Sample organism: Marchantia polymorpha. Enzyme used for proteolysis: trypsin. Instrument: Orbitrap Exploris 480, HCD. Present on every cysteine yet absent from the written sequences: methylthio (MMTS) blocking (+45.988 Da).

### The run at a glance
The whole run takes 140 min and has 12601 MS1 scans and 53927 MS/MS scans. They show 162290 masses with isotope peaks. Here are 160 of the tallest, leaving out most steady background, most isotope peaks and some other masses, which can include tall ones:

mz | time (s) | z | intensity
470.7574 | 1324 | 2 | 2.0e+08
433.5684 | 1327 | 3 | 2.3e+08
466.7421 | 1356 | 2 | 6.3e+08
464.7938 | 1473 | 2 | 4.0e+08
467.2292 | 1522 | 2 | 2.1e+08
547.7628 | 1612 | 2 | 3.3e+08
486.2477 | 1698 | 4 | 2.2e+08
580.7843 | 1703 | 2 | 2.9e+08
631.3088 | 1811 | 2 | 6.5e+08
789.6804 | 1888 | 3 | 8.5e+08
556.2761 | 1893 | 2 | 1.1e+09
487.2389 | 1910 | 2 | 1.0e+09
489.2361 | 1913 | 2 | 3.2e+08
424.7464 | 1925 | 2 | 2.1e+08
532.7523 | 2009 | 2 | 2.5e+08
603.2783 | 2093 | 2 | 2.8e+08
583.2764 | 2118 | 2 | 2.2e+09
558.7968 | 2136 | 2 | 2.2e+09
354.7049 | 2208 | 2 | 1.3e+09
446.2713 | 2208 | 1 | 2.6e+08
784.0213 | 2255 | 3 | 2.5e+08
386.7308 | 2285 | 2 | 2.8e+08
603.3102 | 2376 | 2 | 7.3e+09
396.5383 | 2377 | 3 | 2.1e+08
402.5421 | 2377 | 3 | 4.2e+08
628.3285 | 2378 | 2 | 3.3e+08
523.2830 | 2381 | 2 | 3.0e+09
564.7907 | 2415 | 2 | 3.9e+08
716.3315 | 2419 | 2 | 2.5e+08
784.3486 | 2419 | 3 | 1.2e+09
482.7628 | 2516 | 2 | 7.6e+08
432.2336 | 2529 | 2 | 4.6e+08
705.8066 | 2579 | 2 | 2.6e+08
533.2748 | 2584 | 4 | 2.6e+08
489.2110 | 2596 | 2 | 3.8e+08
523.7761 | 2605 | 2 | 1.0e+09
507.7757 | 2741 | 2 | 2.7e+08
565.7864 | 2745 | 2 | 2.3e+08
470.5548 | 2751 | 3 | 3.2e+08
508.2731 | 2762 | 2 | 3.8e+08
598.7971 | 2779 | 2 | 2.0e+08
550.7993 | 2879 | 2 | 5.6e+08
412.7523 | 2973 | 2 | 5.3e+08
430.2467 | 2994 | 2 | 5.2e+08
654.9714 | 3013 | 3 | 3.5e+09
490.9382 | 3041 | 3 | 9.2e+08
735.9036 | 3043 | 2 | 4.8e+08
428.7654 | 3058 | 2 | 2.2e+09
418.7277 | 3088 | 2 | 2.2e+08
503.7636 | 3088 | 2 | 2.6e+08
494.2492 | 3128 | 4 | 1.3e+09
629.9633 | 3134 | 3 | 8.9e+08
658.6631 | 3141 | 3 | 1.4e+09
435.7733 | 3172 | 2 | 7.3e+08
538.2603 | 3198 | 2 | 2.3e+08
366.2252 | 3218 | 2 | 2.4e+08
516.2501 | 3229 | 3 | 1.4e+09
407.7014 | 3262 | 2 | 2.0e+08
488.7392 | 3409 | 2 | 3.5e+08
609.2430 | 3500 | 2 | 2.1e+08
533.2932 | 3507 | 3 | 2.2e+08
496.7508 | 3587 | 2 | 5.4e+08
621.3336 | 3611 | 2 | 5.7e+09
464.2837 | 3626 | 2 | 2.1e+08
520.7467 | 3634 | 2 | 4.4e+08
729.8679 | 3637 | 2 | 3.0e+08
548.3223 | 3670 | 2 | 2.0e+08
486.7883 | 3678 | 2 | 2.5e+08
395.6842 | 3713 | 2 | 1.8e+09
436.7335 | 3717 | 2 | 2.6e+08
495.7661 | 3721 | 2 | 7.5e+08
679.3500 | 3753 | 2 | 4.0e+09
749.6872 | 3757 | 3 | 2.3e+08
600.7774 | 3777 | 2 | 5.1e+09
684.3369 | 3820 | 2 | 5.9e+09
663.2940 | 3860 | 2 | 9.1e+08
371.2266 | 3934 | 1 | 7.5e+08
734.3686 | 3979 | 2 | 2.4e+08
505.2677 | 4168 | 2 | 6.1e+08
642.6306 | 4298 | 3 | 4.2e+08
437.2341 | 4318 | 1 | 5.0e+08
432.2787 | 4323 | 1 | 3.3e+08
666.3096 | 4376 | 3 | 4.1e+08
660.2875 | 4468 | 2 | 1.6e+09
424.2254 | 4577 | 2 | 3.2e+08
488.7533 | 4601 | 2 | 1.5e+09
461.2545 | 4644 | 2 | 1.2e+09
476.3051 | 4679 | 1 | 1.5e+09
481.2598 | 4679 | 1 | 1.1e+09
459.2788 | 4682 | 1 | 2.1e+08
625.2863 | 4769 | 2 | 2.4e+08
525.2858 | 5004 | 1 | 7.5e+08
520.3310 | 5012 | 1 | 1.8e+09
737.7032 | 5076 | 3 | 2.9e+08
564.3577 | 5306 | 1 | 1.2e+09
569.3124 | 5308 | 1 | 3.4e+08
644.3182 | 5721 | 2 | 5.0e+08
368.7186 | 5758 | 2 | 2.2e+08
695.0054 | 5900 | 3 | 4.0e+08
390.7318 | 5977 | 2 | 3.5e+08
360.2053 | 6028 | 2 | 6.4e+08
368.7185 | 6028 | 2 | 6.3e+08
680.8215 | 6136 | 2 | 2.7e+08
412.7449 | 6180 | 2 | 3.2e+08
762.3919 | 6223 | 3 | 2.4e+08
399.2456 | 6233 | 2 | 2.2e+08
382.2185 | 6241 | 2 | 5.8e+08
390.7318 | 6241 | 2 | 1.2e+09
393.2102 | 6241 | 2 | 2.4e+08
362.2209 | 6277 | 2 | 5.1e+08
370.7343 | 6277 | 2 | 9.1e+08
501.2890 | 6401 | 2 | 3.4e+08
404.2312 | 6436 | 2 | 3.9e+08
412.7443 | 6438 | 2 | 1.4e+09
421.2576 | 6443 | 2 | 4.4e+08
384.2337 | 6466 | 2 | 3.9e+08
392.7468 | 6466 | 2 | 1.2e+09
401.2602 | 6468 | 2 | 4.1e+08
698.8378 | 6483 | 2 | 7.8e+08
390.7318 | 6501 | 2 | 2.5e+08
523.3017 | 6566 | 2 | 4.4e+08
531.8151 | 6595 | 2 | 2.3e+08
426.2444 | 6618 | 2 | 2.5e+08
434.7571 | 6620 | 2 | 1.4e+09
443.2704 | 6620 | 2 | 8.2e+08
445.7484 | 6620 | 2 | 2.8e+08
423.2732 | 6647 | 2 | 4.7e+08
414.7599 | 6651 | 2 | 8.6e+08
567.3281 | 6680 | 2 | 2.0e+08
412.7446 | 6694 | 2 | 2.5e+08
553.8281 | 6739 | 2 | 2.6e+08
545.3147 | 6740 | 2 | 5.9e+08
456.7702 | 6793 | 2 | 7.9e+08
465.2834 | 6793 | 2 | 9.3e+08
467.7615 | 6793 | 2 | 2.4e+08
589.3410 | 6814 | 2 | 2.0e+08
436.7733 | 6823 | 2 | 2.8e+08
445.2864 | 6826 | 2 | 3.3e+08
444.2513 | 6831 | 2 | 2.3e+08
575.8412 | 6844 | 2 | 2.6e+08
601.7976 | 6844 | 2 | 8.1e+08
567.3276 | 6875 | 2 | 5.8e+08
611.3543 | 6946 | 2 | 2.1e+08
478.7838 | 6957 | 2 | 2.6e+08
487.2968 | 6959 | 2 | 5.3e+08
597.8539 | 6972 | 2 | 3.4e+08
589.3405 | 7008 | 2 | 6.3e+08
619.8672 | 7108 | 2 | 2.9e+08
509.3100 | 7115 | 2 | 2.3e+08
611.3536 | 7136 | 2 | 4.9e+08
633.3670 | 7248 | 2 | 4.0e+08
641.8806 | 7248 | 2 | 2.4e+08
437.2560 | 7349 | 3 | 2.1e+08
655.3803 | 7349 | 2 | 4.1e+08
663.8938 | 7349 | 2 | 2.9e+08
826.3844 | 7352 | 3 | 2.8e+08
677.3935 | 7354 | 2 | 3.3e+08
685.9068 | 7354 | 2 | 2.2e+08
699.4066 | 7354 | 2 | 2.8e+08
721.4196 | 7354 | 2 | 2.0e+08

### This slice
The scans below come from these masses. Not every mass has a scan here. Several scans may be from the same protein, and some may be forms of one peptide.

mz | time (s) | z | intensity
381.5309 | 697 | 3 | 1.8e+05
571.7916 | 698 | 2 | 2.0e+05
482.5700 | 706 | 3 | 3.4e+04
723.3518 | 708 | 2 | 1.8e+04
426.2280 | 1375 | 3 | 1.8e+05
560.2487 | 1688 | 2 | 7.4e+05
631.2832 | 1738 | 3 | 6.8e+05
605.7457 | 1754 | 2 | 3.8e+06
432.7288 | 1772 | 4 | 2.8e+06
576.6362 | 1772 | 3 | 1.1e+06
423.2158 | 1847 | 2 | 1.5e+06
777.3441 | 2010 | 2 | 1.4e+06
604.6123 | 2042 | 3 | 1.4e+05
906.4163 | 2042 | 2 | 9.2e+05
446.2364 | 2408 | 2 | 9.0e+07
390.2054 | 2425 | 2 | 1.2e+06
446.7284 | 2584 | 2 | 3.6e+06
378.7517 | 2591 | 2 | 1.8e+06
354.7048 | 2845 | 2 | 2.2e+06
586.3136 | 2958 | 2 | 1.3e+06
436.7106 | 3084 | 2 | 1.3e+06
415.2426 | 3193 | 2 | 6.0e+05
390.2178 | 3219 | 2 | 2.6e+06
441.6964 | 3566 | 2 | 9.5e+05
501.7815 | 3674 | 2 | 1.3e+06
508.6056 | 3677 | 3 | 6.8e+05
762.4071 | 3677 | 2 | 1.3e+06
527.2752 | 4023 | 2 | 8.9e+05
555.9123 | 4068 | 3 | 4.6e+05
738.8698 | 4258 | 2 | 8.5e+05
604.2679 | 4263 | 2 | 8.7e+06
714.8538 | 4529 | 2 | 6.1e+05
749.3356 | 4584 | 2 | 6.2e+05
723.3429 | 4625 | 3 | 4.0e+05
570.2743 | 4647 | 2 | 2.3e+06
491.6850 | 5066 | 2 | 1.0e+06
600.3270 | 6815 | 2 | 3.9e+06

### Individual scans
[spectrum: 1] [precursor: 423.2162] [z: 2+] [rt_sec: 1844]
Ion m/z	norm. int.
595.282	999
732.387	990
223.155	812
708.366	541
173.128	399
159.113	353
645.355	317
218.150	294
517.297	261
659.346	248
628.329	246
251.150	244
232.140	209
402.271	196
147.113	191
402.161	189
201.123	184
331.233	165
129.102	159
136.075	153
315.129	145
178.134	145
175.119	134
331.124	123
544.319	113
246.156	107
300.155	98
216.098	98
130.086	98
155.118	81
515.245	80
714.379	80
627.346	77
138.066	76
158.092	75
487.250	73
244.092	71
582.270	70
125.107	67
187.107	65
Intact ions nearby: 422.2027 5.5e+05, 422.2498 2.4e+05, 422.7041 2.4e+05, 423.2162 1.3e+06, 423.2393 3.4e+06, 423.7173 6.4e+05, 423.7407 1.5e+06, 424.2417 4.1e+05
Assigned peaks: 175.12 (y1 +R), 232.14 (y2 +G), 595.28 (y5 +SFE), 708.37 (y6 +I), 251.15 (b2 +HI), 158.09 (y1-NH3), 223.16 (a2)
ID: HISFEGR
Confidence in the match: 90%
From: aspartate-semialdehyde dehydrogenase (AXG93_369s1070, A0A176VTS1)

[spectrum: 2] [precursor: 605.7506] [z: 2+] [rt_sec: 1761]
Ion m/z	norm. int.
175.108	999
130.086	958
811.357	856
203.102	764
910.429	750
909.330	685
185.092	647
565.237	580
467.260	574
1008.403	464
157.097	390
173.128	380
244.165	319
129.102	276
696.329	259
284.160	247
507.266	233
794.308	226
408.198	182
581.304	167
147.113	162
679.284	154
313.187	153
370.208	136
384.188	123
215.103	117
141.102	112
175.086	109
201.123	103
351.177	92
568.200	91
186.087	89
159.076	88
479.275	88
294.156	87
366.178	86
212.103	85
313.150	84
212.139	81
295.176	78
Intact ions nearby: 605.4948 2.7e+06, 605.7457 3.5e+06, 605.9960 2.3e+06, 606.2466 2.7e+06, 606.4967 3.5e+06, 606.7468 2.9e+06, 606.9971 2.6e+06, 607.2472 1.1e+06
Assigned peaks: 147.11 (y1 +K), 244.17 (y2 +P), 565.24 (y5 +PGS(ph)), 679.28 (y6 +N), 794.31 (y7 +D), 909.33 (y8 +D), 1008.40 (y9 +V), 203.10 (b2 +TT), 129.10 (y1-H2O), 130.09 (y1-NH3), 313.19 (y3-H3PO4), 370.21 (y4-H3PO4), 467.26 (y5-H3PO4), 581.30 (y6-H3PO4), 696.33 (y7-H3PO4), 811.36 (y8-H3PO4), 910.43 (y9-H3PO4), 185.09 (b2-H2O), 284.16 (b3-H2O), 175.11 (a2), 173.13 (internal TV-CO), 201.12 (internal TV), 212.10 (internal NP), 215.10 (internal VD)
ID: TTVDDNPGS(ph)PK
Confidence in the match: 98%
From: Rab-GAP TBC domain-containing protein (Mp_zg01250, A0A679DY03)

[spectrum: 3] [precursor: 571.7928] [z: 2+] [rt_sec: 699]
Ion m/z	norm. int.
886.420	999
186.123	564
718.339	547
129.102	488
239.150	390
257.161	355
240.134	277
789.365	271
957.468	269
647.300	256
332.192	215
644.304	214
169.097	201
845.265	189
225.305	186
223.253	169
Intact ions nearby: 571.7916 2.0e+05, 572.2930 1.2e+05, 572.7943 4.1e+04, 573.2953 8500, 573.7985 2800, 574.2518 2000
Assigned peaks: 332.19 (y4), 647.30 (y7 +AED), 718.34 (y8 +A), 789.37 (y9 +A), 886.42 (y10 +P), 957.47 (y11 +A), 186.12 (b2 +GK), 257.16 (b3 +A), 129.10 (y1-H2O), 169.10 (b2-NH3), 239.15 (b3-H2O), 240.13 (b3-NH3)
ID: GKAPAAAEDAGGK
Confidence in the match: 99%
From: Peptidyl-prolyl cis-trans isomerase (AXG93_1502s1110, A0A176WEJ2)

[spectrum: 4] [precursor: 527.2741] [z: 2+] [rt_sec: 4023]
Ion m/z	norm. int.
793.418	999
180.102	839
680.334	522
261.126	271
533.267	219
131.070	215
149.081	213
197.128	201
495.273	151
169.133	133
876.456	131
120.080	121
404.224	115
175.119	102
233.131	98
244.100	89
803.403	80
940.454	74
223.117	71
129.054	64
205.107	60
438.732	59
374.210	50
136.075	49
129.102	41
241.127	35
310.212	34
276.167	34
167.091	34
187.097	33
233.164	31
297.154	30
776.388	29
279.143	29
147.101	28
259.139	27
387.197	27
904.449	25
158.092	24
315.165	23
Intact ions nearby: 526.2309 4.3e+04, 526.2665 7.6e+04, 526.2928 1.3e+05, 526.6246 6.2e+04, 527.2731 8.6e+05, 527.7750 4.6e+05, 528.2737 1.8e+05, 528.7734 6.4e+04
Assigned peaks: 175.12 (y1 +R), 276.17 (y2 +T), 404.22 (y3 +Q), 533.27 (y4 +E), 680.33 (y5 +F), 793.42 (y6 +L), 940.45 (y7 +M(ox)), 261.13 (b2 +LM(ox)), 374.21 (b3 +L), 158.09 (y1-NH3), 259.14 (y2-NH3), 387.20 (y3-NH3), 776.39 (y6-NH3), 876.46 (y7-CH4SO), 197.13 (b2-CH4SO), 310.21 (b3-CH4SO), 233.13 (a2), 495.27 (precursor-CH4SO++), 120.08 (imm. F)
ID: LM(ox)LFEQTR
Confidence in the match: 99%
From: Mitochondrial import receptor subunit TOM20 (AXG93_154s1690, A0A176VL76)

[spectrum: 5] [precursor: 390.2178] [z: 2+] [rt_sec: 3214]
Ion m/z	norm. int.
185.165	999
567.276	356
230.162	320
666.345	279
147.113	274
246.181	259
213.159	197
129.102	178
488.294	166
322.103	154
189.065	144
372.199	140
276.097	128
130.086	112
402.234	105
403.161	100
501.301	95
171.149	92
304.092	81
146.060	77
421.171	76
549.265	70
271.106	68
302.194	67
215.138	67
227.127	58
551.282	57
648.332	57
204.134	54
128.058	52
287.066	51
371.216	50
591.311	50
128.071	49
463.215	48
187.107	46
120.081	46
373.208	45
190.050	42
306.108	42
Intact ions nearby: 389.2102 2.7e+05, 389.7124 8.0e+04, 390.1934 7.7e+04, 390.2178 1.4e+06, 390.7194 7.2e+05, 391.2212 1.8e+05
Assigned peaks: 147.11 (y1 +K), 204.13 (y2 +G), 666.35 (y6), 463.22 (b4), 129.10 (y1-H2O), 130.09 (y1-NH3), 187.11 (y2-NH3), 648.33 (y6-H2O), 120.08 (imm. F)
ID: LSDFLGK
Confidence in the match: 65%
Close rivals: LSDFIGK (5%); none of these (30%)
Leucine and isoleucine cannot be told apart here.
From: Uncharacterized protein (AXG93_2852s1330, A0A176WKM4), if the peptide is right

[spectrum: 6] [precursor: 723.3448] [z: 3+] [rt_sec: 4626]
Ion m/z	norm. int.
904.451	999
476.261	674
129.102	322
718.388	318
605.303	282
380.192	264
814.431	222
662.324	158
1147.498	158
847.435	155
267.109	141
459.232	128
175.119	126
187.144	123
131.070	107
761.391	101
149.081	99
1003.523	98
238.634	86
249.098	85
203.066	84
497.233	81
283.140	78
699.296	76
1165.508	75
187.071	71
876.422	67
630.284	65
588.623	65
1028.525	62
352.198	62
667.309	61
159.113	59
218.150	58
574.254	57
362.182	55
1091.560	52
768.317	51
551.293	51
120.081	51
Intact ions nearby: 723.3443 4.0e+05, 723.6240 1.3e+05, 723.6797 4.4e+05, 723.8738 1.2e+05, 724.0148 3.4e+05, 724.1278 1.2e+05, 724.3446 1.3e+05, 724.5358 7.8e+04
Assigned peaks: 175.12 (y1 +R), 476.26 (y4 +PGF), 238.63 (y4++), 605.30 (y5 +E), 718.39 (y6 +I), 847.44 (y7 +E), 904.45 (y8 +G), 1003.52 (y9 +V), 267.11 (b2 +EH), 380.19 (b3 +L), 662.32 (b6 +PGQ), 761.39 (b7 +V), 876.42 (b8 +D), 1165.51 (b11 +SDS), 249.10 (b2-H2O), 362.18 (b3-H2O), 459.23 (b4-H2O), 1147.50 (b11-H2O), 574.25 (b11-H2O++), 352.20 (a3), 187.07 (internal GE), 203.07 (internal DS), 283.14 (internal PGQ), 497.23 (internal PGQVD), 120.08 (imm. F)
ID: EHLPGQVDSDSVGEIEPGFR
Confidence in the match: 99%
From: Rab-GAP TBC domain-containing protein (Mp_zg01250, A0A679DY03)

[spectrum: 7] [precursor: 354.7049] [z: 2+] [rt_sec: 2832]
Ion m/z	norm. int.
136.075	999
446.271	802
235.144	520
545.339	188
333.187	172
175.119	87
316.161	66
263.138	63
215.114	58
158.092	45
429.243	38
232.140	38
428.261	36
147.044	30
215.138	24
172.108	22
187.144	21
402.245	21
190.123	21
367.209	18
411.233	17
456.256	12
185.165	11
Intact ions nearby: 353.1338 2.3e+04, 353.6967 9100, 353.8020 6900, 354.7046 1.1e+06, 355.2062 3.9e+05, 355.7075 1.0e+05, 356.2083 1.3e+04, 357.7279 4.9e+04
Assigned peaks: nothing assigned
ID: none found

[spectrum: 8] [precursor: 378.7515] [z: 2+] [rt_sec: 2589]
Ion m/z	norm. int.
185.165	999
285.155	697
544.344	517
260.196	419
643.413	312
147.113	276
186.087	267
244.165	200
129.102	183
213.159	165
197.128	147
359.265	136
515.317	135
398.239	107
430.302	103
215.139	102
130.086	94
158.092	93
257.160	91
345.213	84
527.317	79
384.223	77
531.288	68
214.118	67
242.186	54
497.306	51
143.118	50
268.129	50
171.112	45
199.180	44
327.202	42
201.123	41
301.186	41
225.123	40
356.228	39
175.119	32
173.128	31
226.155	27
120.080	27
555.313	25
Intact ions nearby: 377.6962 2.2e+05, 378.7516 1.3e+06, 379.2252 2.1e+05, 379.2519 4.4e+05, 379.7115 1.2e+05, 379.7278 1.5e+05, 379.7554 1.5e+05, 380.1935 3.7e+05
Assigned peaks: 147.11 (y1 +K), 260.20 (y2 +L), 359.27 (y3 +V), 430.30 (y4 +A), 544.34 (y5 +N), 643.41 (y6 +V), 213.16 (b2 +LV), 327.20 (b3 +N), 398.24 (b4 +A), 497.31 (b5 +V), 129.10 (y1-H2O), 130.09 (y1-NH3), 242.19 (y2-H2O), 527.32 (y5-NH3), 185.17 (a2), 143.12 (internal AV-CO), 158.09 (internal NA-CO), 171.11 (internal AV), 186.09 (internal NA), 214.12 (internal VN), 285.16 (internal VNA), 384.22 (internal VNAV)
ID: LVNAVLK
Confidence in the match: 99%
From: HECT-type E3 ubiquitin transferase (AXG93_3857s1340, A0A176W5Q2)

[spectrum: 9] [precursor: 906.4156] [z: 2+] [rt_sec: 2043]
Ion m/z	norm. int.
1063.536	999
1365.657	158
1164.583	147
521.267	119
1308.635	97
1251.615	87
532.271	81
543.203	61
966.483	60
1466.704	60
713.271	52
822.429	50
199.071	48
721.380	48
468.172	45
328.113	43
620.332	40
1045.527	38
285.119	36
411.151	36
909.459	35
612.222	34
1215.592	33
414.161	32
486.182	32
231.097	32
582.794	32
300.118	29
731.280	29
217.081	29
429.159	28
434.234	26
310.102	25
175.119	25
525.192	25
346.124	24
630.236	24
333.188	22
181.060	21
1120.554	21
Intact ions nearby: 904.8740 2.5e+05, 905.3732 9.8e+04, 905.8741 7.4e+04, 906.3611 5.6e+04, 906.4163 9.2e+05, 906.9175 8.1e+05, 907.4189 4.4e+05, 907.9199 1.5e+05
Assigned peaks: 175.12 (y1 +R), 333.19 (y3 +GT), 434.23 (y4 +T), 521.27 (y5 +S), 620.33 (y6 +V), 721.38 (y7 +T), 822.43 (y8 +T), 909.46 (y9 +S), 966.48 (y10 +G), 1063.54 (y11 +P), 532.27 (y11++), 1164.58 (y12 +T), 582.79 (y12++), 1251.62 (y13 +S), 1308.64 (y14 +G), 1365.66 (y15 +G), 1466.70 (y16 +T), 217.08 (b2 +ES), 346.12 (b3 +E), 1045.53 (y11-H2O), 199.07 (b2-H2O), 328.11 (b3-H2O), 429.16 (b4-H2O), 486.18 (b5-H2O), 543.20 (b6-H2O), 630.24 (b7-H2O), 731.28 (b8-H2O), 231.10 (internal ET)
ID: ESETGGSTPGSTTVSTGTR
Confidence in the match: 99%
From: HECT-type E3 ubiquitin transferase (AXG93_3857s1340, A0A176W5Q2)

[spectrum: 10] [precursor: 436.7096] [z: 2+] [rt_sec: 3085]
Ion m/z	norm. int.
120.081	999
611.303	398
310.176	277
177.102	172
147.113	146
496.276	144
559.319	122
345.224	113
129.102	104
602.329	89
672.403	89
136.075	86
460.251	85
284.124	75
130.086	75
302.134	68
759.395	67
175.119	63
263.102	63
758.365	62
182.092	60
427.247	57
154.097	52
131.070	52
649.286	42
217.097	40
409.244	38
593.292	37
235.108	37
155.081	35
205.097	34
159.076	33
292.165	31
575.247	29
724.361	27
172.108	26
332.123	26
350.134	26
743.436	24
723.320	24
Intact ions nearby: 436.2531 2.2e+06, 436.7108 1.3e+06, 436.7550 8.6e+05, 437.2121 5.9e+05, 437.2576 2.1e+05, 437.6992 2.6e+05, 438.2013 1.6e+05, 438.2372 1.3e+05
Assigned peaks: 147.11 (y1 +K), 310.18 (y2 +Y), 409.24 (y3 +V), 496.28 (y4 +S), 611.30 (y5 +D), 758.37 (y6 +F), 129.10 (y1-H2O), 130.09 (y1-NH3), 292.17 (y2-H2O), 593.29 (y5-H2O), 177.10 (internal GF-CO), 205.10 (internal GF), 235.11 (internal FD-CO), 263.10 (internal FD), 284.12 (internal DSV-H2O), 302.13 (internal DSV), 332.12 (internal FDS-H2O), 350.13 (internal FDS), 120.08 (imm. F), 136.08 (imm. Y)
ID: GGFDSVYK
Confidence in the match: 99%
From: Rab-GAP TBC domain-containing protein (Mp_zg01250, A0A679DY03)

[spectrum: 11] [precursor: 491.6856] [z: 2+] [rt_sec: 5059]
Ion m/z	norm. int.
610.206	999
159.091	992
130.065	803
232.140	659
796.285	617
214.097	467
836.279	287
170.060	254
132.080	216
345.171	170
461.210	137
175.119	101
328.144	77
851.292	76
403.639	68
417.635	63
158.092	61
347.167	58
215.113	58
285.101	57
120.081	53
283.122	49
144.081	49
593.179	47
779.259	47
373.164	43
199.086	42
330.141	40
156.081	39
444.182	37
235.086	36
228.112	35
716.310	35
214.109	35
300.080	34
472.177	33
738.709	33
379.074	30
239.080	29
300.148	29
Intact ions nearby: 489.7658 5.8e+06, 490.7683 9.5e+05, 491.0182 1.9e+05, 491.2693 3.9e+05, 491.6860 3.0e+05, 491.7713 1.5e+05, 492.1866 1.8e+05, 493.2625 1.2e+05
Assigned peaks: 175.12 (y1 +R), 232.14 (y2 +G), 347.17 (y3 +D), 461.21 (y4 +N), 610.21 (y5 +C), 796.29 (y6 +W), 373.16 (b2 +WW), 158.09 (y1-NH3), 215.11 (y2-NH3), 330.14 (y3-NH3), 444.18 (y4-NH3), 593.18 (y5-NH3), 779.26 (y6-NH3), 345.17 (a2), 379.07 (internal CND), 159.09 (imm. W)
ID: WWCNDGR
Confidence in the match: 99%
From: Lysozyme C (LYZ, P00698, Gallus gallus), a common contaminant

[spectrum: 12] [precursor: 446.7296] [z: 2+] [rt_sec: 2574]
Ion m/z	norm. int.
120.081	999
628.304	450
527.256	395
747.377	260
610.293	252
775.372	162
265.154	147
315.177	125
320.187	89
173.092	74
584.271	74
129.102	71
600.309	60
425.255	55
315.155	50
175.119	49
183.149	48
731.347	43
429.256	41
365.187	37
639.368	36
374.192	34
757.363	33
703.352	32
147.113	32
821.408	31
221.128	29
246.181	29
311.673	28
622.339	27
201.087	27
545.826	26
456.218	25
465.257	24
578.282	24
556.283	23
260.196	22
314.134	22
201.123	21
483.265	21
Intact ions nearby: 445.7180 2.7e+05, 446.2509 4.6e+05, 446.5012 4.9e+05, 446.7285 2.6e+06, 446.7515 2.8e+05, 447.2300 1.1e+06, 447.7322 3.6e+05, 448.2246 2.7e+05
Assigned peaks: 265.15 (y2 +FV), 578.28 (y5 +PN(deam)T), 821.41 (y7 +SR), 315.18 (b3 +ASR), 527.26 (b5 +PN(deam)), 628.30 (b6 +T), 775.37 (b7 +F), 610.29 (b6-H2O), 757.36 (b7-H2O), 600.31 (a6), 747.38 (a7), 314.13 (internal PN(deam)T), 456.22 (internal SRPN(deam)), 120.08 (imm. F)
ID: ASRPN(deam)TFV
Confidence in the match: 98%
From: Large ribosomal subunit protein eL20 domain-containing protein (AXG93_773s1220, A0A176WAZ8)

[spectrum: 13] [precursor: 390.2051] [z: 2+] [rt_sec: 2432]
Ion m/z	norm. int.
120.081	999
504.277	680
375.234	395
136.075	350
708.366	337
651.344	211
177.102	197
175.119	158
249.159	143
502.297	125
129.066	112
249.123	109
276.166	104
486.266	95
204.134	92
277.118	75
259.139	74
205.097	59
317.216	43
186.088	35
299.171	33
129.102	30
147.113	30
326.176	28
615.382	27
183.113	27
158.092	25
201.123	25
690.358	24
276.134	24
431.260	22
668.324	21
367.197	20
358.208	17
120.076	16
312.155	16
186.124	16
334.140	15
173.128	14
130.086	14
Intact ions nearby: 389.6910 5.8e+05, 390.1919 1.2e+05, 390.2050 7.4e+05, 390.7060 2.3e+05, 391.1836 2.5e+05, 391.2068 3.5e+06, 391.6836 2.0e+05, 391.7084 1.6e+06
Assigned peaks: 175.12 (y1 +R), 276.17 (y2 +T), 375.23 (y3 +V), 504.28 (y4 +E), 651.34 (y5 +F), 326.18 (y5++), 708.37 (y6 +G), 129.07 (b2 +AG), 276.13 (b3 +F), 158.09 (y1-NH3), 259.14 (y2-NH3), 358.21 (y3-NH3), 486.27 (y4-H2O), 690.36 (y6-H2O), 173.13 (internal VT-CO), 177.10 (internal GF-CO), 183.11 (internal VT-H2O), 201.12 (internal VT), 205.10 (internal GF), 249.12 (internal FE-CO), 277.12 (internal FE), 334.14 (internal GFE), 120.08 (imm. F)
ID: AGFEVTR
Confidence in the match: 99%
From: MGS-like domain-containing protein (AXG93_961s1090, A0A176VTH2)

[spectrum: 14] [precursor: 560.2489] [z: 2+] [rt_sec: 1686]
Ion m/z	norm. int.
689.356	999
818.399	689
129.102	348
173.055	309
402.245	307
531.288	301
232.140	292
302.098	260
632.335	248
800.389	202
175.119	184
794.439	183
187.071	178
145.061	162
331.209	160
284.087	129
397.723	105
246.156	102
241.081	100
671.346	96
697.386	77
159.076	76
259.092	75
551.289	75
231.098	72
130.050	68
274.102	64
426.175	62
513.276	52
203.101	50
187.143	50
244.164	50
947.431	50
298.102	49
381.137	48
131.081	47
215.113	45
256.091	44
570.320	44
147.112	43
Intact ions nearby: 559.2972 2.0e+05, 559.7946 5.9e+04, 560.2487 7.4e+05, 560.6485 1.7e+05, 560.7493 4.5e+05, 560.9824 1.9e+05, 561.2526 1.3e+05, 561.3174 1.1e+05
Assigned peaks: 175.12 (y1 +R), 232.14 (y2 +G), 331.21 (y3 +V), 402.25 (y4 +A), 531.29 (y5 +E), 632.34 (y6 +T), 689.36 (y7 +G), 818.40 (y8 +E), 173.06 (b2 +DG), 302.10 (b3 +E), 215.11 (y2-NH3), 513.28 (y5-H2O), 671.35 (y7-H2O), 800.39 (y8-H2O), 284.09 (b3-H2O), 145.06 (a2), 274.10 (a3), 131.08 (internal GT-CO), 159.08 (internal GT), 187.07 (internal GE), 203.10 (internal TE-CO), 231.10 (internal TE), 241.08 (internal EE-H2O), 259.09 (internal EE)
ID: DGEEGTEAVGR
Confidence in the match: 99%
From: HECT-type E3 ubiquitin transferase (AXG93_3857s1340, A0A176W5Q2)

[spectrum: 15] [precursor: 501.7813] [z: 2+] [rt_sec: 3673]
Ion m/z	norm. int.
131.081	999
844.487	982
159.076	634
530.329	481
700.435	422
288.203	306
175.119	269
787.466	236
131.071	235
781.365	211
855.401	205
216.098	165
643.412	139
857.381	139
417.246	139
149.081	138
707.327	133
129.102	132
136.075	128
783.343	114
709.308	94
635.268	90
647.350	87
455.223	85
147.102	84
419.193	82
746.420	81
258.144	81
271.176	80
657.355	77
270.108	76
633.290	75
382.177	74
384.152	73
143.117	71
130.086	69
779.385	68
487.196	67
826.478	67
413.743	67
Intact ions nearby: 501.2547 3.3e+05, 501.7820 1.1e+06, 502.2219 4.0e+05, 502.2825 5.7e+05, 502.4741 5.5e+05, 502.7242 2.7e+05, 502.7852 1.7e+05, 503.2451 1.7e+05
Assigned peaks: 175.12 (y1 +R), 288.20 (y2 +L), 417.25 (y3 +E), 530.33 (y4 +I), 643.41 (y5 +I), 700.44 (y6 +G), 787.47 (y7 +S), 844.49 (y8 +G), 159.08 (b2 +SA), 216.10 (b3 +G), 271.18 (y2-NH3), 826.48 (y8-H2O), 413.74 (y8-H2O++), 455.22 (b6-H2O), 131.08 (a2), 258.14 (internal SGI)
ID: SAGSGIIELR
Confidence in the match: 99%
From: Prohibitin (AXG93_673s1370, A0A176WIB1)

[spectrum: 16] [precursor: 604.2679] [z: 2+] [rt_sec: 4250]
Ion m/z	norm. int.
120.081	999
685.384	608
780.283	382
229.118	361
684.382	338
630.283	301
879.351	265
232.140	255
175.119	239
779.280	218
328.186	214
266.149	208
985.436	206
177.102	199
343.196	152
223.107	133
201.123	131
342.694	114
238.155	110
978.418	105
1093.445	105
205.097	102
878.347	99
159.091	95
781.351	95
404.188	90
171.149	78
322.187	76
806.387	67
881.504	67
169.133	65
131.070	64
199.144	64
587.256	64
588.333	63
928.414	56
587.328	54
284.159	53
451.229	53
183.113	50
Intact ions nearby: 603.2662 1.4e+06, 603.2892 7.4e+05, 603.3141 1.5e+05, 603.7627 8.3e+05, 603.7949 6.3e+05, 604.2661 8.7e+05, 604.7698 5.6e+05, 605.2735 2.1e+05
Assigned peaks: 223.11 (y2 +FG), 322.19 (b3 +AIH), 451.23 (b4 +E), 781.35 (b8), 928.41 (b9 +F), 985.44 (b10 +G), 205.10 (y2-H2O), 120.08 (imm. F)
ID: AIHEGSEGFGFG
Confidence in the match: 75%
Close rivals: none of these (25%)
From: HECT-type E3 ubiquitin transferase (AXG93_3857s1340, A0A176W5Q2), if the peptide is right

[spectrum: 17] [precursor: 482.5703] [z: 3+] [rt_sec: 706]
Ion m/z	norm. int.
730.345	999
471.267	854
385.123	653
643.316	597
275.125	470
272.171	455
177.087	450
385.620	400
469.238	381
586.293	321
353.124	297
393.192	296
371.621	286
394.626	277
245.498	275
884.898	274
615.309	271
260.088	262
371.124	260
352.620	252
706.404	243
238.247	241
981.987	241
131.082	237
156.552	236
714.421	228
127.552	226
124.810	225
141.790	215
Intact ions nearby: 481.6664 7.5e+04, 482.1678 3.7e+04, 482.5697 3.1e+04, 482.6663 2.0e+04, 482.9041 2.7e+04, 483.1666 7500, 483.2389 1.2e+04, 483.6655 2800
Assigned peaks: 272.17 (y2 +PR), 471.27 (y4 +AQ), 586.29 (y5 +D), 643.32 (y6 +G), 730.35 (y7 +S), 615.31 (b6), 469.24 (b5-NH3), 393.19 (b8-H2O++), 260.09 (internal SGD)
ID: KATANETSGDAQPR
Confidence in the match: 90%
From: DUF4408 domain-containing protein (AXG93_1864s1380, A0A176WPG6)

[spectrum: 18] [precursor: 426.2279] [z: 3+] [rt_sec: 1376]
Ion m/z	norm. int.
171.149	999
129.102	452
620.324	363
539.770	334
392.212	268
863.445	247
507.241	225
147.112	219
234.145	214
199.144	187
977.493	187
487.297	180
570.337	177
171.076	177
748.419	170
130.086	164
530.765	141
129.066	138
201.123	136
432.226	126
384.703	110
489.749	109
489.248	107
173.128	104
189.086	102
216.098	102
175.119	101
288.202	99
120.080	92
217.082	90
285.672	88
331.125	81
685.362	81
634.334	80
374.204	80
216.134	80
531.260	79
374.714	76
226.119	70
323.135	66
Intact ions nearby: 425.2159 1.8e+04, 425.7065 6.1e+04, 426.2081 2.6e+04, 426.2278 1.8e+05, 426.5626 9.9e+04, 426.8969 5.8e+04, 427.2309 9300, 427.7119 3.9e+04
Assigned peaks: 147.11 (y1 +K), 234.15 (y2 +S), 392.21 (y4 +GT), 507.24 (y5 +D), 620.32 (y6 +L), 748.42 (y7 +K), 374.71 (y7++), 863.45 (y8 +D), 432.23 (y8++), 977.49 (y9 +N), 489.25 (y9++), 539.77 (y10++ +T), 199.14 (b2 +VV), 129.10 (y1-H2O), 130.09 (y1-NH3), 216.13 (y2-H2O), 374.20 (y4-H2O), 530.77 (y10-H2O++), 531.26 (y10-NH3++), 171.15 (a2), 171.08 (internal TS-H2O), 173.13 (internal VT-CO), 189.09 (internal TS), 201.12 (internal VT), 216.10 (internal TN), 331.13 (internal TND), 489.75 (y9++ isotope)
ID: VVTNDKLDGTSK
Confidence in the match: 99%
From: 60S ribosomal protein L27 (AXG93_2278s1100, A0A176WHH2)

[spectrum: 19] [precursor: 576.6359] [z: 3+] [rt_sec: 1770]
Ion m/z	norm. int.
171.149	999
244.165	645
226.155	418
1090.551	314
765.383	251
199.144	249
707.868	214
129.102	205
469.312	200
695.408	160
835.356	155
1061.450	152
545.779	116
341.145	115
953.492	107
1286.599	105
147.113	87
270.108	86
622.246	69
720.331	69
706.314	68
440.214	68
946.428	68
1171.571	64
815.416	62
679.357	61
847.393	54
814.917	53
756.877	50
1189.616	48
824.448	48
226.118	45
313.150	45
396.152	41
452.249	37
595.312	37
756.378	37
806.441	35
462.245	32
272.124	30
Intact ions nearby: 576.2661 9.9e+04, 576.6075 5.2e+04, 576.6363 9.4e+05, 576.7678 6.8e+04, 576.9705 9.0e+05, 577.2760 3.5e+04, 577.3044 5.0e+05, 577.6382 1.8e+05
Assigned peaks: 147.11 (y1 +K), 244.17 (y2 +P), 469.31 (y4 +PK), 695.41 (y6 +PE), 824.45 (y7 +E), 953.49 (y8 +E), 1090.55 (y9 +H), 545.78 (y9++), 1189.62 (y10 +V), 595.31 (y10++), 679.36 (y12++ +PA), 707.87 (y13++ +G), 765.38 (y14++ +D), 814.92 (y15++ +V), 199.14 (b2 +VV), 129.10 (y1-H2O), 226.16 (y2-H2O), 806.44 (y7-H2O), 756.38 (y14-H2O++), 171.15 (a2), 226.12 (internal GPA), 270.11 (internal DGP), 272.12 (internal VDG), 341.15 (internal DGPA), 396.15 (internal HEE), 452.25 (internal PEPK), 756.88 (y14-H2O++ isotope), 815.42 (y15++ isotope)
ID: VVDGPAVHEEPEPKPK
Confidence in the match: 99%
From: HECT-type E3 ubiquitin transferase (AXG93_3857s1340, A0A176W5Q2)

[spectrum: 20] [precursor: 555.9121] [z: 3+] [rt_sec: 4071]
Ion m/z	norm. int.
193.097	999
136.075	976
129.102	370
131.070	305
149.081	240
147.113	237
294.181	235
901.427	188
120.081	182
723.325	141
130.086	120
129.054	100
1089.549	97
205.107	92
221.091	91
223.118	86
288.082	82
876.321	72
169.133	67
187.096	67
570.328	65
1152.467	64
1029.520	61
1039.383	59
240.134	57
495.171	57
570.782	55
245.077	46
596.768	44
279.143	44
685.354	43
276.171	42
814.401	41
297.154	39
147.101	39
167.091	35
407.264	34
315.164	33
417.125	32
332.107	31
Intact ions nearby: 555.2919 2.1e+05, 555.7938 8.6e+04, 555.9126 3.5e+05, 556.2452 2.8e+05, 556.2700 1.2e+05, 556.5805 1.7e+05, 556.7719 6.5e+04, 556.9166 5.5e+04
Assigned peaks: 147.11 (y1 +K), 294.18 (y2 +F), 407.26 (y3 +L), 570.33 (y4 +Y), 685.35 (y5 +D), 814.40 (y6 +E), 901.43 (y7 +S), 1029.52 (y8 +K), 723.33 (y12++), 221.09 (b2 +GY), 129.10 (y1-H2O), 130.09 (y1-NH3), 276.17 (y2-H2O), 570.78 (y9-H2O++), 193.10 (a2), 245.08 (internal DE), 288.08 (internal GDD), 332.11 (internal SED), 417.13 (internal GDDE), 495.17 (internal SEDY), 120.08 (imm. F), 136.08 (imm. Y)
ID: GYGDDEKSEDYLFK
Confidence in the match: 99%
From: Uncharacterized protein (AXG93_1154s1320, A0A176WRB7)

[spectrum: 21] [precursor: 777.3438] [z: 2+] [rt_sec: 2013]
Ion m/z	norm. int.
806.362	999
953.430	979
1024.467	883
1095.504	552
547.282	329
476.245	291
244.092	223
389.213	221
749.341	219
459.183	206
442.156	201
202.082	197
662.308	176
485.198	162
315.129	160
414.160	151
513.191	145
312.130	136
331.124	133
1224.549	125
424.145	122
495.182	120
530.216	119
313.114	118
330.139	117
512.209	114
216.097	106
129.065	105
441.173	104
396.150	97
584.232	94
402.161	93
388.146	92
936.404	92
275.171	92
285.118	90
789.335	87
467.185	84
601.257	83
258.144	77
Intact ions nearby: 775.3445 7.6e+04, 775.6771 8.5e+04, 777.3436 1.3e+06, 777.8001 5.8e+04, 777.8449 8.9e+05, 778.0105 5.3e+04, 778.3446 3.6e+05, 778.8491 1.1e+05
Assigned peaks: 275.17 (y2 +QK), 389.21 (y3 +N), 476.25 (y4 +S), 547.28 (y5 +A), 662.31 (y6 +D), 749.34 (y7 +S), 806.36 (y8 +G), 953.43 (y9 +F), 1024.47 (y10 +A), 1095.50 (y11 +A), 1224.55 (y12 +E), 129.07 (b2 +AG), 216.10 (b3 +S), 330.14 (b4 +N), 459.18 (b5 +E), 530.22 (b6 +A), 601.26 (b7 +A), 258.14 (y2-NH3), 789.34 (y8-NH3), 936.40 (y9-NH3), 312.13 (b4-H2O), 313.11 (b4-NH3), 441.17 (b5-H2O), 442.16 (b5-NH3), 512.21 (b6-H2O), 513.19 (b6-NH3), 584.23 (b7-NH3), 202.08 (internal SN), 244.09 (internal NE), 315.13 (internal NEA), 331.12 (internal SNE), 388.15 (internal GSNE), 402.16 (internal SNEA)
ID: AGSNEAAFGSDASNQK
Confidence in the match: 99%
From: HECT-type E3 ubiquitin transferase (AXG93_3857s1340, A0A176W5Q2)

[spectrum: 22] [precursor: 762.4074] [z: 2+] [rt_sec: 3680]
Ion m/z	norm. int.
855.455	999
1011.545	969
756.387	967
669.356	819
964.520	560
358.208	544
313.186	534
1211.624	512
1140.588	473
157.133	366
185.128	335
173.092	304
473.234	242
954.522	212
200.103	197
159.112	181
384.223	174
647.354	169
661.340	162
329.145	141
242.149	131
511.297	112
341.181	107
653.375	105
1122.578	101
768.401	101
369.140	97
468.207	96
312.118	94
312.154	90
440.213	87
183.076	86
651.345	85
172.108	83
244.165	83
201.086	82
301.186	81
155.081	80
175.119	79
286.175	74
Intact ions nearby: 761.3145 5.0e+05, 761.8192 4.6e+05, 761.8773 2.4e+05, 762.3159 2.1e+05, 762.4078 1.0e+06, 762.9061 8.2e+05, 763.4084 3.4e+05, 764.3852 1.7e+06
Assigned peaks: 244.17 (y2 +PK), 301.19 (y3 +G), 358.21 (y4 +G), 473.23 (y5 +D), 756.39 (y8 +SPV), 954.52 (y10 +VV), 1011.55 (y11 +G), 1140.59 (y12 +E), 1211.62 (y13 +A), 185.13 (b2 +AL), 313.19 (b3 +Q), 384.22 (b4 +A), 669.36 (b7 +EGV), 855.46 (b9 +VS), 341.18 (y4-NH3), 1122.58 (y12-H2O), 661.34 (y14-H2O++), 651.35 (b7-H2O), 157.13 (a2), 155.08 (internal GP), 172.11 (internal QA-CO), 173.09 (internal AE-CO), 183.08 (internal AE-H2O), 200.10 (internal QA), 201.09 (internal AE), 242.15 (internal LQ), 286.18 (internal VVS), 312.15 (internal PVD), 329.15 (internal QAE)
ID: ALQAEGVVSPVDGGPK
Confidence in the match: 99%
From: HECT-type E3 ubiquitin transferase (AXG93_3857s1340, A0A176W5Q2)

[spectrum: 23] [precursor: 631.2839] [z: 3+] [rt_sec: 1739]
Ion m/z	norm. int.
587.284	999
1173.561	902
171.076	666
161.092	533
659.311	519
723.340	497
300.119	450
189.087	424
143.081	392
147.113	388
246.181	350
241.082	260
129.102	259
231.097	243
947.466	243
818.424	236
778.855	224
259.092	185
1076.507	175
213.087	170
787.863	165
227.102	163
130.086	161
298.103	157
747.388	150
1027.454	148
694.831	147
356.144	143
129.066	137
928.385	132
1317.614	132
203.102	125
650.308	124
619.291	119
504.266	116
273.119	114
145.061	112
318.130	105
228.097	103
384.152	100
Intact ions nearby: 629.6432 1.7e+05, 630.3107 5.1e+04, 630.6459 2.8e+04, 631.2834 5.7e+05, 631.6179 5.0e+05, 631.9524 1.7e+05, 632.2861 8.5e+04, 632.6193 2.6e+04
Assigned peaks: 147.11 (y1 +K), 246.18 (y2 +V), 504.27 (y4 +EE), 619.29 (y5 +D), 747.39 (y6 +K), 818.42 (y7 +A), 947.47 (y8 +E), 1076.51 (y9 +E), 1173.56 (y10 +P), 587.28 (y10++), 1317.61 (y12 +GS), 659.31 (y12++), 694.83 (y13++ +A), 723.34 (y14++ +G), 787.86 (y15++ +E), 189.09 (b2 +ST), 318.13 (b3 +E), 129.10 (y1-H2O), 130.09 (y1-NH3), 650.31 (y12-H2O++), 778.86 (y15-H2O++), 171.08 (b2-H2O), 300.12 (b3-H2O), 161.09 (a2), 129.07 (internal GA), 145.06 (internal GS), 203.10 (internal TE-CO), 213.09 (internal TE-H2O), 227.10 (internal PE), 231.10 (internal TE), 241.08 (internal EE-H2O), 259.09 (internal EE), 273.12 (internal GAGS), 356.14 (internal PEE)
ID: STEEGAGSPEEAKDEEVK
Confidence in the match: 99%
From: Uncharacterized protein (AXG93_2852s1330, A0A176WKM4)

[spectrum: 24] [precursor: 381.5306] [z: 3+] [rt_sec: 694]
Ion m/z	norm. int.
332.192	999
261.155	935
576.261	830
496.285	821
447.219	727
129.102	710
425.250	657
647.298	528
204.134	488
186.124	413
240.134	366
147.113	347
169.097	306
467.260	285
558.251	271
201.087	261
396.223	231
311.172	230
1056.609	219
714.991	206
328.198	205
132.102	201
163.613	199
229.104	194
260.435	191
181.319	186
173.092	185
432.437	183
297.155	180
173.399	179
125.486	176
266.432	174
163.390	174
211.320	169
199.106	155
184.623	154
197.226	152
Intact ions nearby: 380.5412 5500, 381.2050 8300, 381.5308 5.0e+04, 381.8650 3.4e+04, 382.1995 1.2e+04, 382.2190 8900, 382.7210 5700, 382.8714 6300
Same neutral mass as scan 3, in a different charge state and at about the same time. Shared peaks include scan 3's b2, y4 and y7.
Assigned peaks: 147.11 (y1 +K), 204.13 (y2 +G), 261.16 (y3 +G), 332.19 (y4 +A), 447.22 (y5 +D), 576.26 (y6 +E), 647.30 (y7 +A), 186.12 (b2 +GK), 425.25 (b5 +APA), 496.29 (b6 +A), 129.10 (y1-H2O), 558.25 (y6-H2O), 169.10 (b2-NH3), 240.13 (b3-NH3), 173.09 (internal AE-CO), 201.09 (internal AE), 311.17 (internal APAA)
ID: GKAPAAAEDAGGK
Confidence in the match: 99%
From: Peptidyl-prolyl cis-trans isomerase (AXG93_1502s1110, A0A176WEJ2)

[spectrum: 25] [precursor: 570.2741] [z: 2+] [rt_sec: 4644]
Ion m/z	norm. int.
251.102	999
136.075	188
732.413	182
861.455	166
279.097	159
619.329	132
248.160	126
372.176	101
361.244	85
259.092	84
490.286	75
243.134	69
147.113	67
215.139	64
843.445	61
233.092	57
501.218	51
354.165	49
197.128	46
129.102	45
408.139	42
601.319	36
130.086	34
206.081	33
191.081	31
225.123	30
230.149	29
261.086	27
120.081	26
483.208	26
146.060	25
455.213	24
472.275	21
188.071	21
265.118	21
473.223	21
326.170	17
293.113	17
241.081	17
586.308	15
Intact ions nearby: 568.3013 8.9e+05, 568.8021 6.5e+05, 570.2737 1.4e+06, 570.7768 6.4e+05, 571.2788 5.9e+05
Assigned peaks: 147.11 (y1 +K), 248.16 (y2 +T), 361.24 (y3 +L), 490.29 (y4 +E), 619.33 (y5 +E), 732.41 (y6 +I), 861.46 (y7 +E), 279.10 (b2 +DY), 408.14 (b3 +E), 129.10 (y1-H2O), 130.09 (y1-NH3), 230.15 (y2-H2O), 472.28 (y4-H2O), 601.32 (y5-H2O), 843.45 (y7-H2O), 261.09 (b2-H2O), 251.10 (a2), 197.13 (internal LT-H2O), 215.14 (internal LT), 225.12 (internal EI-H2O), 241.08 (internal EE-H2O), 243.13 (internal EI), 259.09 (internal EE), 265.12 (internal YE-CO), 293.11 (internal YE), 354.17 (internal EIE-H2O), 372.18 (internal EIE), 473.22 (internal EELT), 501.22 (internal EIEE), 136.08 (imm. Y)
ID: DYEIEELTK
Confidence in the match: 99%
From: aspartate-semialdehyde dehydrogenase (AXG93_369s1070, A0A176VTS1)

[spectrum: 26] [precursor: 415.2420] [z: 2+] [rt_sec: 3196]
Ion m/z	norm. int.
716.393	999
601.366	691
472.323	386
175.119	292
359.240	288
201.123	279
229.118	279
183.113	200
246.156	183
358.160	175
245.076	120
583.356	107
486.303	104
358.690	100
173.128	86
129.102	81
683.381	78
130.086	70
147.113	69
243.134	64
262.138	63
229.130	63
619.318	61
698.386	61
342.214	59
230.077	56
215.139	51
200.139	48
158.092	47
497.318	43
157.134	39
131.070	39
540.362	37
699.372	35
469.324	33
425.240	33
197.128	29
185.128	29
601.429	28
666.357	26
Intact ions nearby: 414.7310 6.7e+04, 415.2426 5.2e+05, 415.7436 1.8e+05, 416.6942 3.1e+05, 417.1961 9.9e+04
Assigned peaks: 175.12 (y1 +R), 246.16 (y2 +A), 359.24 (y3 +L), 472.32 (y4 +I), 601.37 (y5 +E), 229.12 (b2 +DL), 358.16 (b3 +E), 158.09 (y1-NH3), 229.13 (y2-NH3), 342.21 (y3-NH3), 583.36 (y5-H2O), 201.12 (a2), 157.13 (internal LA-CO), 185.13 (internal LA), 215.14 (internal LE-CO), 243.13 (internal LE)
ID: DLEILAR
Confidence in the match: 70%
Close rivals: LDELIAR (5%); IDEILAR (5%); none of these (20%)

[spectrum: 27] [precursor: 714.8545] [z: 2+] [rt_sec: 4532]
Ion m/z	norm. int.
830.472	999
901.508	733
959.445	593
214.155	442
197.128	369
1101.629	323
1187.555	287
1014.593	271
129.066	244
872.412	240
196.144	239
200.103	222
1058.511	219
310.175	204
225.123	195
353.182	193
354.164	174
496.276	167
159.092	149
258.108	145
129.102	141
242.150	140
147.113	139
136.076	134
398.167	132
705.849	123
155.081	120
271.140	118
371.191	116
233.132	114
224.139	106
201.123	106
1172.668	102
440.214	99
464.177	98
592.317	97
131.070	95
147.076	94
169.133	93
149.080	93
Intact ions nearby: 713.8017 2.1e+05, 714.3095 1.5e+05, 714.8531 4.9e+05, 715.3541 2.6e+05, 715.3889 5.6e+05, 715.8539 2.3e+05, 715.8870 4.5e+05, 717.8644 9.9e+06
Relative to scan 10, this peptide measures about 556.29 Da heavier. Shared peaks include scan 10's y1, y2 and y4.
Assigned peaks: 147.11 (y1 +K), 310.18 (y2 +Y), 496.28 (y4 +SV), 872.41 (y8), 959.45 (y9 +S), 1058.51 (y10 +V), 1187.56 (y11 +E), 242.15 (b2 +QI), 371.19 (b3 +E), 129.10 (y1-H2O), 224.14 (b2-H2O), 225.12 (b2-NH3), 353.18 (b3-H2O), 354.16 (b3-NH3), 214.16 (a2), 705.85 (precursor-H2O++), 136.08 (imm. Y)
ID: QIEVSGGFDSVYK
Confidence in the match: 99%
From: Rab-GAP TBC domain-containing protein (Mp_zg01250, A0A679DY03)

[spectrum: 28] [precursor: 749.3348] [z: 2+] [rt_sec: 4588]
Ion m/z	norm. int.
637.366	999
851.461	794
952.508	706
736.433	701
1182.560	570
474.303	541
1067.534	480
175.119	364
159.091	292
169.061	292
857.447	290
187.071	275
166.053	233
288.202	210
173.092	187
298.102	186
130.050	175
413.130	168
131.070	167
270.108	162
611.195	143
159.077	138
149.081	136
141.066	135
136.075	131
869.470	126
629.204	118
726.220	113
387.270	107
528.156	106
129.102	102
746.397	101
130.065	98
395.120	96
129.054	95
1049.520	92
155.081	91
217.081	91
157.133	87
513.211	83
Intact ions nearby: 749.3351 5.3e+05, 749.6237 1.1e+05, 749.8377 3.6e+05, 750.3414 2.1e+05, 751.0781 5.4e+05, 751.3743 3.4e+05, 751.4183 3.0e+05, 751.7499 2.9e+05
Assigned peaks: 175.12 (y1 +R), 288.20 (y2 +I), 387.27 (y3 +V), 474.30 (y4 +S), 637.37 (y5 +Y), 736.43 (y6 +V), 851.46 (y7 +D), 952.51 (y8 +T), 1067.53 (y9 +D), 1182.56 (y10 +D), 187.07 (b2 +EG), 1049.52 (y9-H2O), 169.06 (b2-H2O), 298.10 (b3-H2O), 413.13 (b4-H2O), 528.16 (b5-H2O), 629.20 (b6-H2O), 159.08 (a2), 217.08 (internal DT), 136.08 (imm. Y)
ID: EGEDDTDVYSVIR
Confidence in the match: 99%
From: HECT-type E3 ubiquitin transferase (AXG93_3857s1340, A0A176W5Q2)

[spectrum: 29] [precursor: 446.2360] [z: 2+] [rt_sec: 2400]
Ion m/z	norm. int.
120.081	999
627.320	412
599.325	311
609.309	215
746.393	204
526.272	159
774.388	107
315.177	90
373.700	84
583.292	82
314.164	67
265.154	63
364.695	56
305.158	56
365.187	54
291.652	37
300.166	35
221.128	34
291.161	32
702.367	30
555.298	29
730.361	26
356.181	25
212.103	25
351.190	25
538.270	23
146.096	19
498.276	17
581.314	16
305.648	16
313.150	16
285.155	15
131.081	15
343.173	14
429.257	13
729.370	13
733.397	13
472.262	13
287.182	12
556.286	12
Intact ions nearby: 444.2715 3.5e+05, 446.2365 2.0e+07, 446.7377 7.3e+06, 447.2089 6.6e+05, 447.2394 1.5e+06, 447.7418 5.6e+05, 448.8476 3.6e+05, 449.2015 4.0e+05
Against scan 12, the neutral mass is about 0.99 Da lighter. The peaks in common include scan 12's b3 and y2. Moved by the same mass: that scan's b5 to 526.27, b6 to 627.32, b7 to 774.39.
Assigned peaks: 265.15 (y2 +FV), 733.40 (y6), 315.18 (b3 +ASR), 526.27 (b5 +PN), 627.32 (b6 +T), 314.16 (b6++), 774.39 (b7 +F), 609.31 (b6-H2O), 305.16 (b6-H2O++), 305.65 (b6-NH3++), 131.08 (a2), 287.18 (a3), 498.28 (a5), 599.33 (a6), 746.39 (a7), 212.10 (internal PN), 313.15 (internal PNT), 120.08 (imm. F)
ID: ASRPNTFV
Confidence in the match: 98%
From: Large ribosomal subunit protein eL20 domain-containing protein (AXG93_773s1220, A0A176WAZ8)

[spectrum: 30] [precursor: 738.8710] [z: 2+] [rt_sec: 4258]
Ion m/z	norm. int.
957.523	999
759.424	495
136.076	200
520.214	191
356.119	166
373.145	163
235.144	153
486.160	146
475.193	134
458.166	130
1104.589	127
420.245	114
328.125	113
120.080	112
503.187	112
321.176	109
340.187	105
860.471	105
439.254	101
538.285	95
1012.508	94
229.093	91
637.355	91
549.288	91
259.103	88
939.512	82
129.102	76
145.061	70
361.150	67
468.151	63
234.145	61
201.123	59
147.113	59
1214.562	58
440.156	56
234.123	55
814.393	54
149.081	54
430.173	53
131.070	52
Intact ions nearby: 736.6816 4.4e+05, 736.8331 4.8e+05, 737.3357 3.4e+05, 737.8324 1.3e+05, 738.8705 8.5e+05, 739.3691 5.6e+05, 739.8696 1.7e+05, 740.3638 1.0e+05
Assigned peaks: 147.11 (y1 +K), 234.15 (y2 +S), 321.18 (y3 +S), 420.25 (y4 +V), 549.29 (y5 +E), 759.42 (y7 +PL), 860.47 (y8 +T), 957.52 (y9 +P), 1104.59 (y10 +F), 145.06 (b2 +SG), 259.10 (b3 +N), 373.15 (b4 +N), 520.21 (b5 +F), 129.10 (y1-H2O), 939.51 (y9-H2O), 356.12 (b4-NH3), 503.19 (b5-NH3), 229.09 (internal NN), 340.19 (internal PLE), 439.25 (internal PLEV), 538.29 (internal PTPLE), 637.36 (internal PTPLEV), 120.08 (imm. F)
ID: SGNNFPTPLEVSSK
Confidence in the match: 99%
From: aspartate-semialdehyde dehydrogenase (AXG93_369s1070, A0A176VTS1)

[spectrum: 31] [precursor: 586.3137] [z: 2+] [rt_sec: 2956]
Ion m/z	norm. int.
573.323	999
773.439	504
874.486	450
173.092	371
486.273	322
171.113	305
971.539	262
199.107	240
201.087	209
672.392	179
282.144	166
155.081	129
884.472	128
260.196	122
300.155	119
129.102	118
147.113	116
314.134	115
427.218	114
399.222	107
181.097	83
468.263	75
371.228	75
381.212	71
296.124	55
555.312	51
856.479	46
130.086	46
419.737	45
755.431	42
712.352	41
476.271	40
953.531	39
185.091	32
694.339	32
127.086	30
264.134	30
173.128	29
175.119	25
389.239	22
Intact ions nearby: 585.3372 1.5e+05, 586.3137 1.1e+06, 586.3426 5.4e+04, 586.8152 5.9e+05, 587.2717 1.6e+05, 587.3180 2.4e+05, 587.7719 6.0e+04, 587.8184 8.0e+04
Assigned peaks: 147.11 (y1 +K), 260.20 (y2 +L), 389.24 (y3 +E), 476.27 (y4 +S), 573.32 (y5 +P), 672.39 (y6 +V), 773.44 (y7 +T), 874.49 (y8 +T), 971.54 (y9 +P), 486.27 (y9++), 201.09 (b2 +AE), 129.10 (y1-H2O), 130.09 (y1-NH3), 371.23 (y3-H2O), 555.31 (y5-H2O), 755.43 (y7-H2O), 856.48 (y8-H2O), 953.53 (y9-H2O), 173.09 (a2), 171.11 (internal PT-CO), 181.10 (internal PT-H2O), 185.09 (internal PS), 199.11 (internal PT), 282.14 (internal PTT-H2O), 296.12 (internal PSE-H2O), 300.16 (internal PTT), 314.13 (internal PSE), 399.22 (internal PTTV), 427.22 (internal PSEL)
ID: AEPTTVPSELK
Confidence in the match: 99%
From: HECT-type E3 ubiquitin transferase (AXG93_3857s1340, A0A176W5Q2)

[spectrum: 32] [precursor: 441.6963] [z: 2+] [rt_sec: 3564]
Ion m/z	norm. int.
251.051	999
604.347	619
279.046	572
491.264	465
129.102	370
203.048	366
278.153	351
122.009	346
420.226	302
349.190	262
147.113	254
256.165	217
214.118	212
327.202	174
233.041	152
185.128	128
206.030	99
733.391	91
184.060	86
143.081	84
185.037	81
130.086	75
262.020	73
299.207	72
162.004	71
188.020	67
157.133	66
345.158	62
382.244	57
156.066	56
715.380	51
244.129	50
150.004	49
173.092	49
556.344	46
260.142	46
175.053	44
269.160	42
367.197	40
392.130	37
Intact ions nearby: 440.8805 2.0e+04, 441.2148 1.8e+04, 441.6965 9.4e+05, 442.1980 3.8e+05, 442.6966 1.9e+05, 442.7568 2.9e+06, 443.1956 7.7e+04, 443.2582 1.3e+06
Assigned peaks: 147.11 (y1 +K), 278.15 (y2 +M), 349.19 (y3 +A), 420.23 (y4 +A), 491.26 (y5 +A), 604.35 (y6 +L), 733.39 (y7 +E), 367.20 (y7++), 279.05 (b2 +CE), 392.13 (b3 +L), 129.10 (y1-H2O), 130.09 (y1-NH3), 260.14 (y2-H2O), 715.38 (y7-H2O), 122.01 (a1), 251.05 (a2), 143.08 (internal AA), 157.13 (internal LA-CO), 185.13 (internal LA), 214.12 (internal AAA), 256.17 (internal LAA), 327.20 (internal LAAA), 345.16 (internal AAAM)
ID: CELAAAMK
Confidence in the match: 99%
From: Lysozyme C (LYZ, P00698, Gallus gallus), a common contaminant

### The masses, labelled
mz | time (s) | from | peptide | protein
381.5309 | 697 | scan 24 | GKAPAAAEDAGGK | Peptidyl-prolyl cis-trans isomerase (A0A176WEJ2)
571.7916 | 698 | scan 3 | GKAPAAAEDAGGK | Peptidyl-prolyl cis-trans isomerase (A0A176WEJ2)
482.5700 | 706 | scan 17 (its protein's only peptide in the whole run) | KATANETSGDAQPR | DUF4408 domain-containing protein (A0A176WPG6) (rests on one peptide)
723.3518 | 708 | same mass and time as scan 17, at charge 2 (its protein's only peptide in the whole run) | KATANETSGDAQPR | DUF4408 domain-containing protein (A0A176WPG6) (rests on one peptide)
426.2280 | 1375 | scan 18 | VVTNDKLDGTSK | 60S ribosomal protein L27 (A0A176WHH2)
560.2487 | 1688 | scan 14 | DGEEGTEAVGR | HECT-type E3 ubiquitin transferase (A0A176W5Q2)
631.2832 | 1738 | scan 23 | STEEGAGSPEEAKDEEVK | Uncharacterized protein (A0A176WKM4)
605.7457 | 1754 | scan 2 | TTVDDNPGS(ph)PK | Rab-GAP TBC domain-containing protein (A0A679DY03)
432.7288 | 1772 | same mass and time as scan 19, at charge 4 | VVDGPAVHEEPEPKPK | HECT-type E3 ubiquitin transferase (A0A176W5Q2)
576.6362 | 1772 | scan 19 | VVDGPAVHEEPEPKPK | HECT-type E3 ubiquitin transferase (A0A176W5Q2)
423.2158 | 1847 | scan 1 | HISFEGR | aspartate-semialdehyde dehydrogenase (A0A176VTS1)
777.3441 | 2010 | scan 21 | AGSNEAAFGSDASNQK | HECT-type E3 ubiquitin transferase (A0A176W5Q2)
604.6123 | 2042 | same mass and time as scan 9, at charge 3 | ESETGGSTPGSTTVSTGTR | HECT-type E3 ubiquitin transferase (A0A176W5Q2)
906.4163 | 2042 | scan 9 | ESETGGSTPGSTTVSTGTR | HECT-type E3 ubiquitin transferase (A0A176W5Q2)
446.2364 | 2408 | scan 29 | ASRPNTFV | Large ribosomal subunit protein eL20 domain-containing protein (A0A176WAZ8)
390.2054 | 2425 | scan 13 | AGFEVTR | MGS-like domain-containing protein (A0A176VTH2)
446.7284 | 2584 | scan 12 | ASRPN(deam)TFV | Large ribosomal subunit protein eL20 domain-containing protein (A0A176WAZ8)
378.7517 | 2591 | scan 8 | LVNAVLK | HECT-type E3 ubiquitin transferase (A0A176W5Q2)
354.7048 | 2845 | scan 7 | unassigned | -
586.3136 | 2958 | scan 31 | AEPTTVPSELK | HECT-type E3 ubiquitin transferase (A0A176W5Q2)
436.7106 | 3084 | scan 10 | GGFDSVYK | Rab-GAP TBC domain-containing protein (A0A679DY03)
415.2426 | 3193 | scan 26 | DLEILAR (uncertain) | -
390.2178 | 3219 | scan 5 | LSDFLGK (uncertain) | Uncharacterized protein (A0A176WKM4), if the peptide is right
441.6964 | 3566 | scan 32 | CELAAAMK | LYZ of Gallus gallus, a contaminant
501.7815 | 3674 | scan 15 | SAGSGIIELR | Prohibitin (A0A176WIB1)
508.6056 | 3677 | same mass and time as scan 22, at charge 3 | ALQAEGVVSPVDGGPK | HECT-type E3 ubiquitin transferase (A0A176W5Q2)
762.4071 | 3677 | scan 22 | ALQAEGVVSPVDGGPK | HECT-type E3 ubiquitin transferase (A0A176W5Q2)
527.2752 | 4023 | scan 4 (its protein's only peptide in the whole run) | LM(ox)LFEQTR | Mitochondrial import receptor subunit TOM20 (A0A176VL76) (rests on one peptide)
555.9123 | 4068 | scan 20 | GYGDDEKSEDYLFK | Uncharacterized protein (A0A176WRB7)
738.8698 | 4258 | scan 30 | SGNNFPTPLEVSSK | aspartate-semialdehyde dehydrogenase (A0A176VTS1)
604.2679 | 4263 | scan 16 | AIHEGSEGFGFG (uncertain) | HECT-type E3 ubiquitin transferase (A0A176W5Q2), if the peptide is right
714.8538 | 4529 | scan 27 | QIEVSGGFDSVYK | Rab-GAP TBC domain-containing protein (A0A679DY03)
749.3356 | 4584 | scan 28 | EGEDDTDVYSVIR | HECT-type E3 ubiquitin transferase (A0A176W5Q2)
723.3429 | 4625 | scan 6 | EHLPGQVDSDSVGEIEPGFR | Rab-GAP TBC domain-containing protein (A0A679DY03)
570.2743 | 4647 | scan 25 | DYEIEELTK | aspartate-semialdehyde dehydrogenase (A0A176VTS1)
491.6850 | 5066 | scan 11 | WWCNDGR | LYZ of Gallus gallus, a contaminant
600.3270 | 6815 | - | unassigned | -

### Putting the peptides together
- Scans 1, 25 and 30: 3 peptides of aspartate-semialdehyde dehydrogenase (AXG93_369s1070, A0A176VTS1). These scans cover residues 202-217 and 439-452 of its 497 residues.
- Scans 2, 6, 10 and 27: 4 peptides of Rab-GAP TBC domain-containing protein (Mp_zg01250, A0A679DY03). These scans cover residues 177-187, 198-210 and 264-283 of its 731 residues.
- Scans 8, 9, 14, 19, 21, 22, 28 and 31: 8 peptides of HECT-type E3 ubiquitin transferase (AXG93_3857s1340, A0A176W5Q2). These scans cover residues 958-989, 1830-1845, 2121-2127, 2135-2150, 3157-3172, 3256-3266 and 3269-3279 of its 3980 residues. Scan 16 may belong here too.
- Scans 11 and 32: 2 peptides of Lysozyme C (LYZ, P00698, Gallus gallus), a common contaminant. These scans cover residues 24-31 and 80-86 of its 147 residues.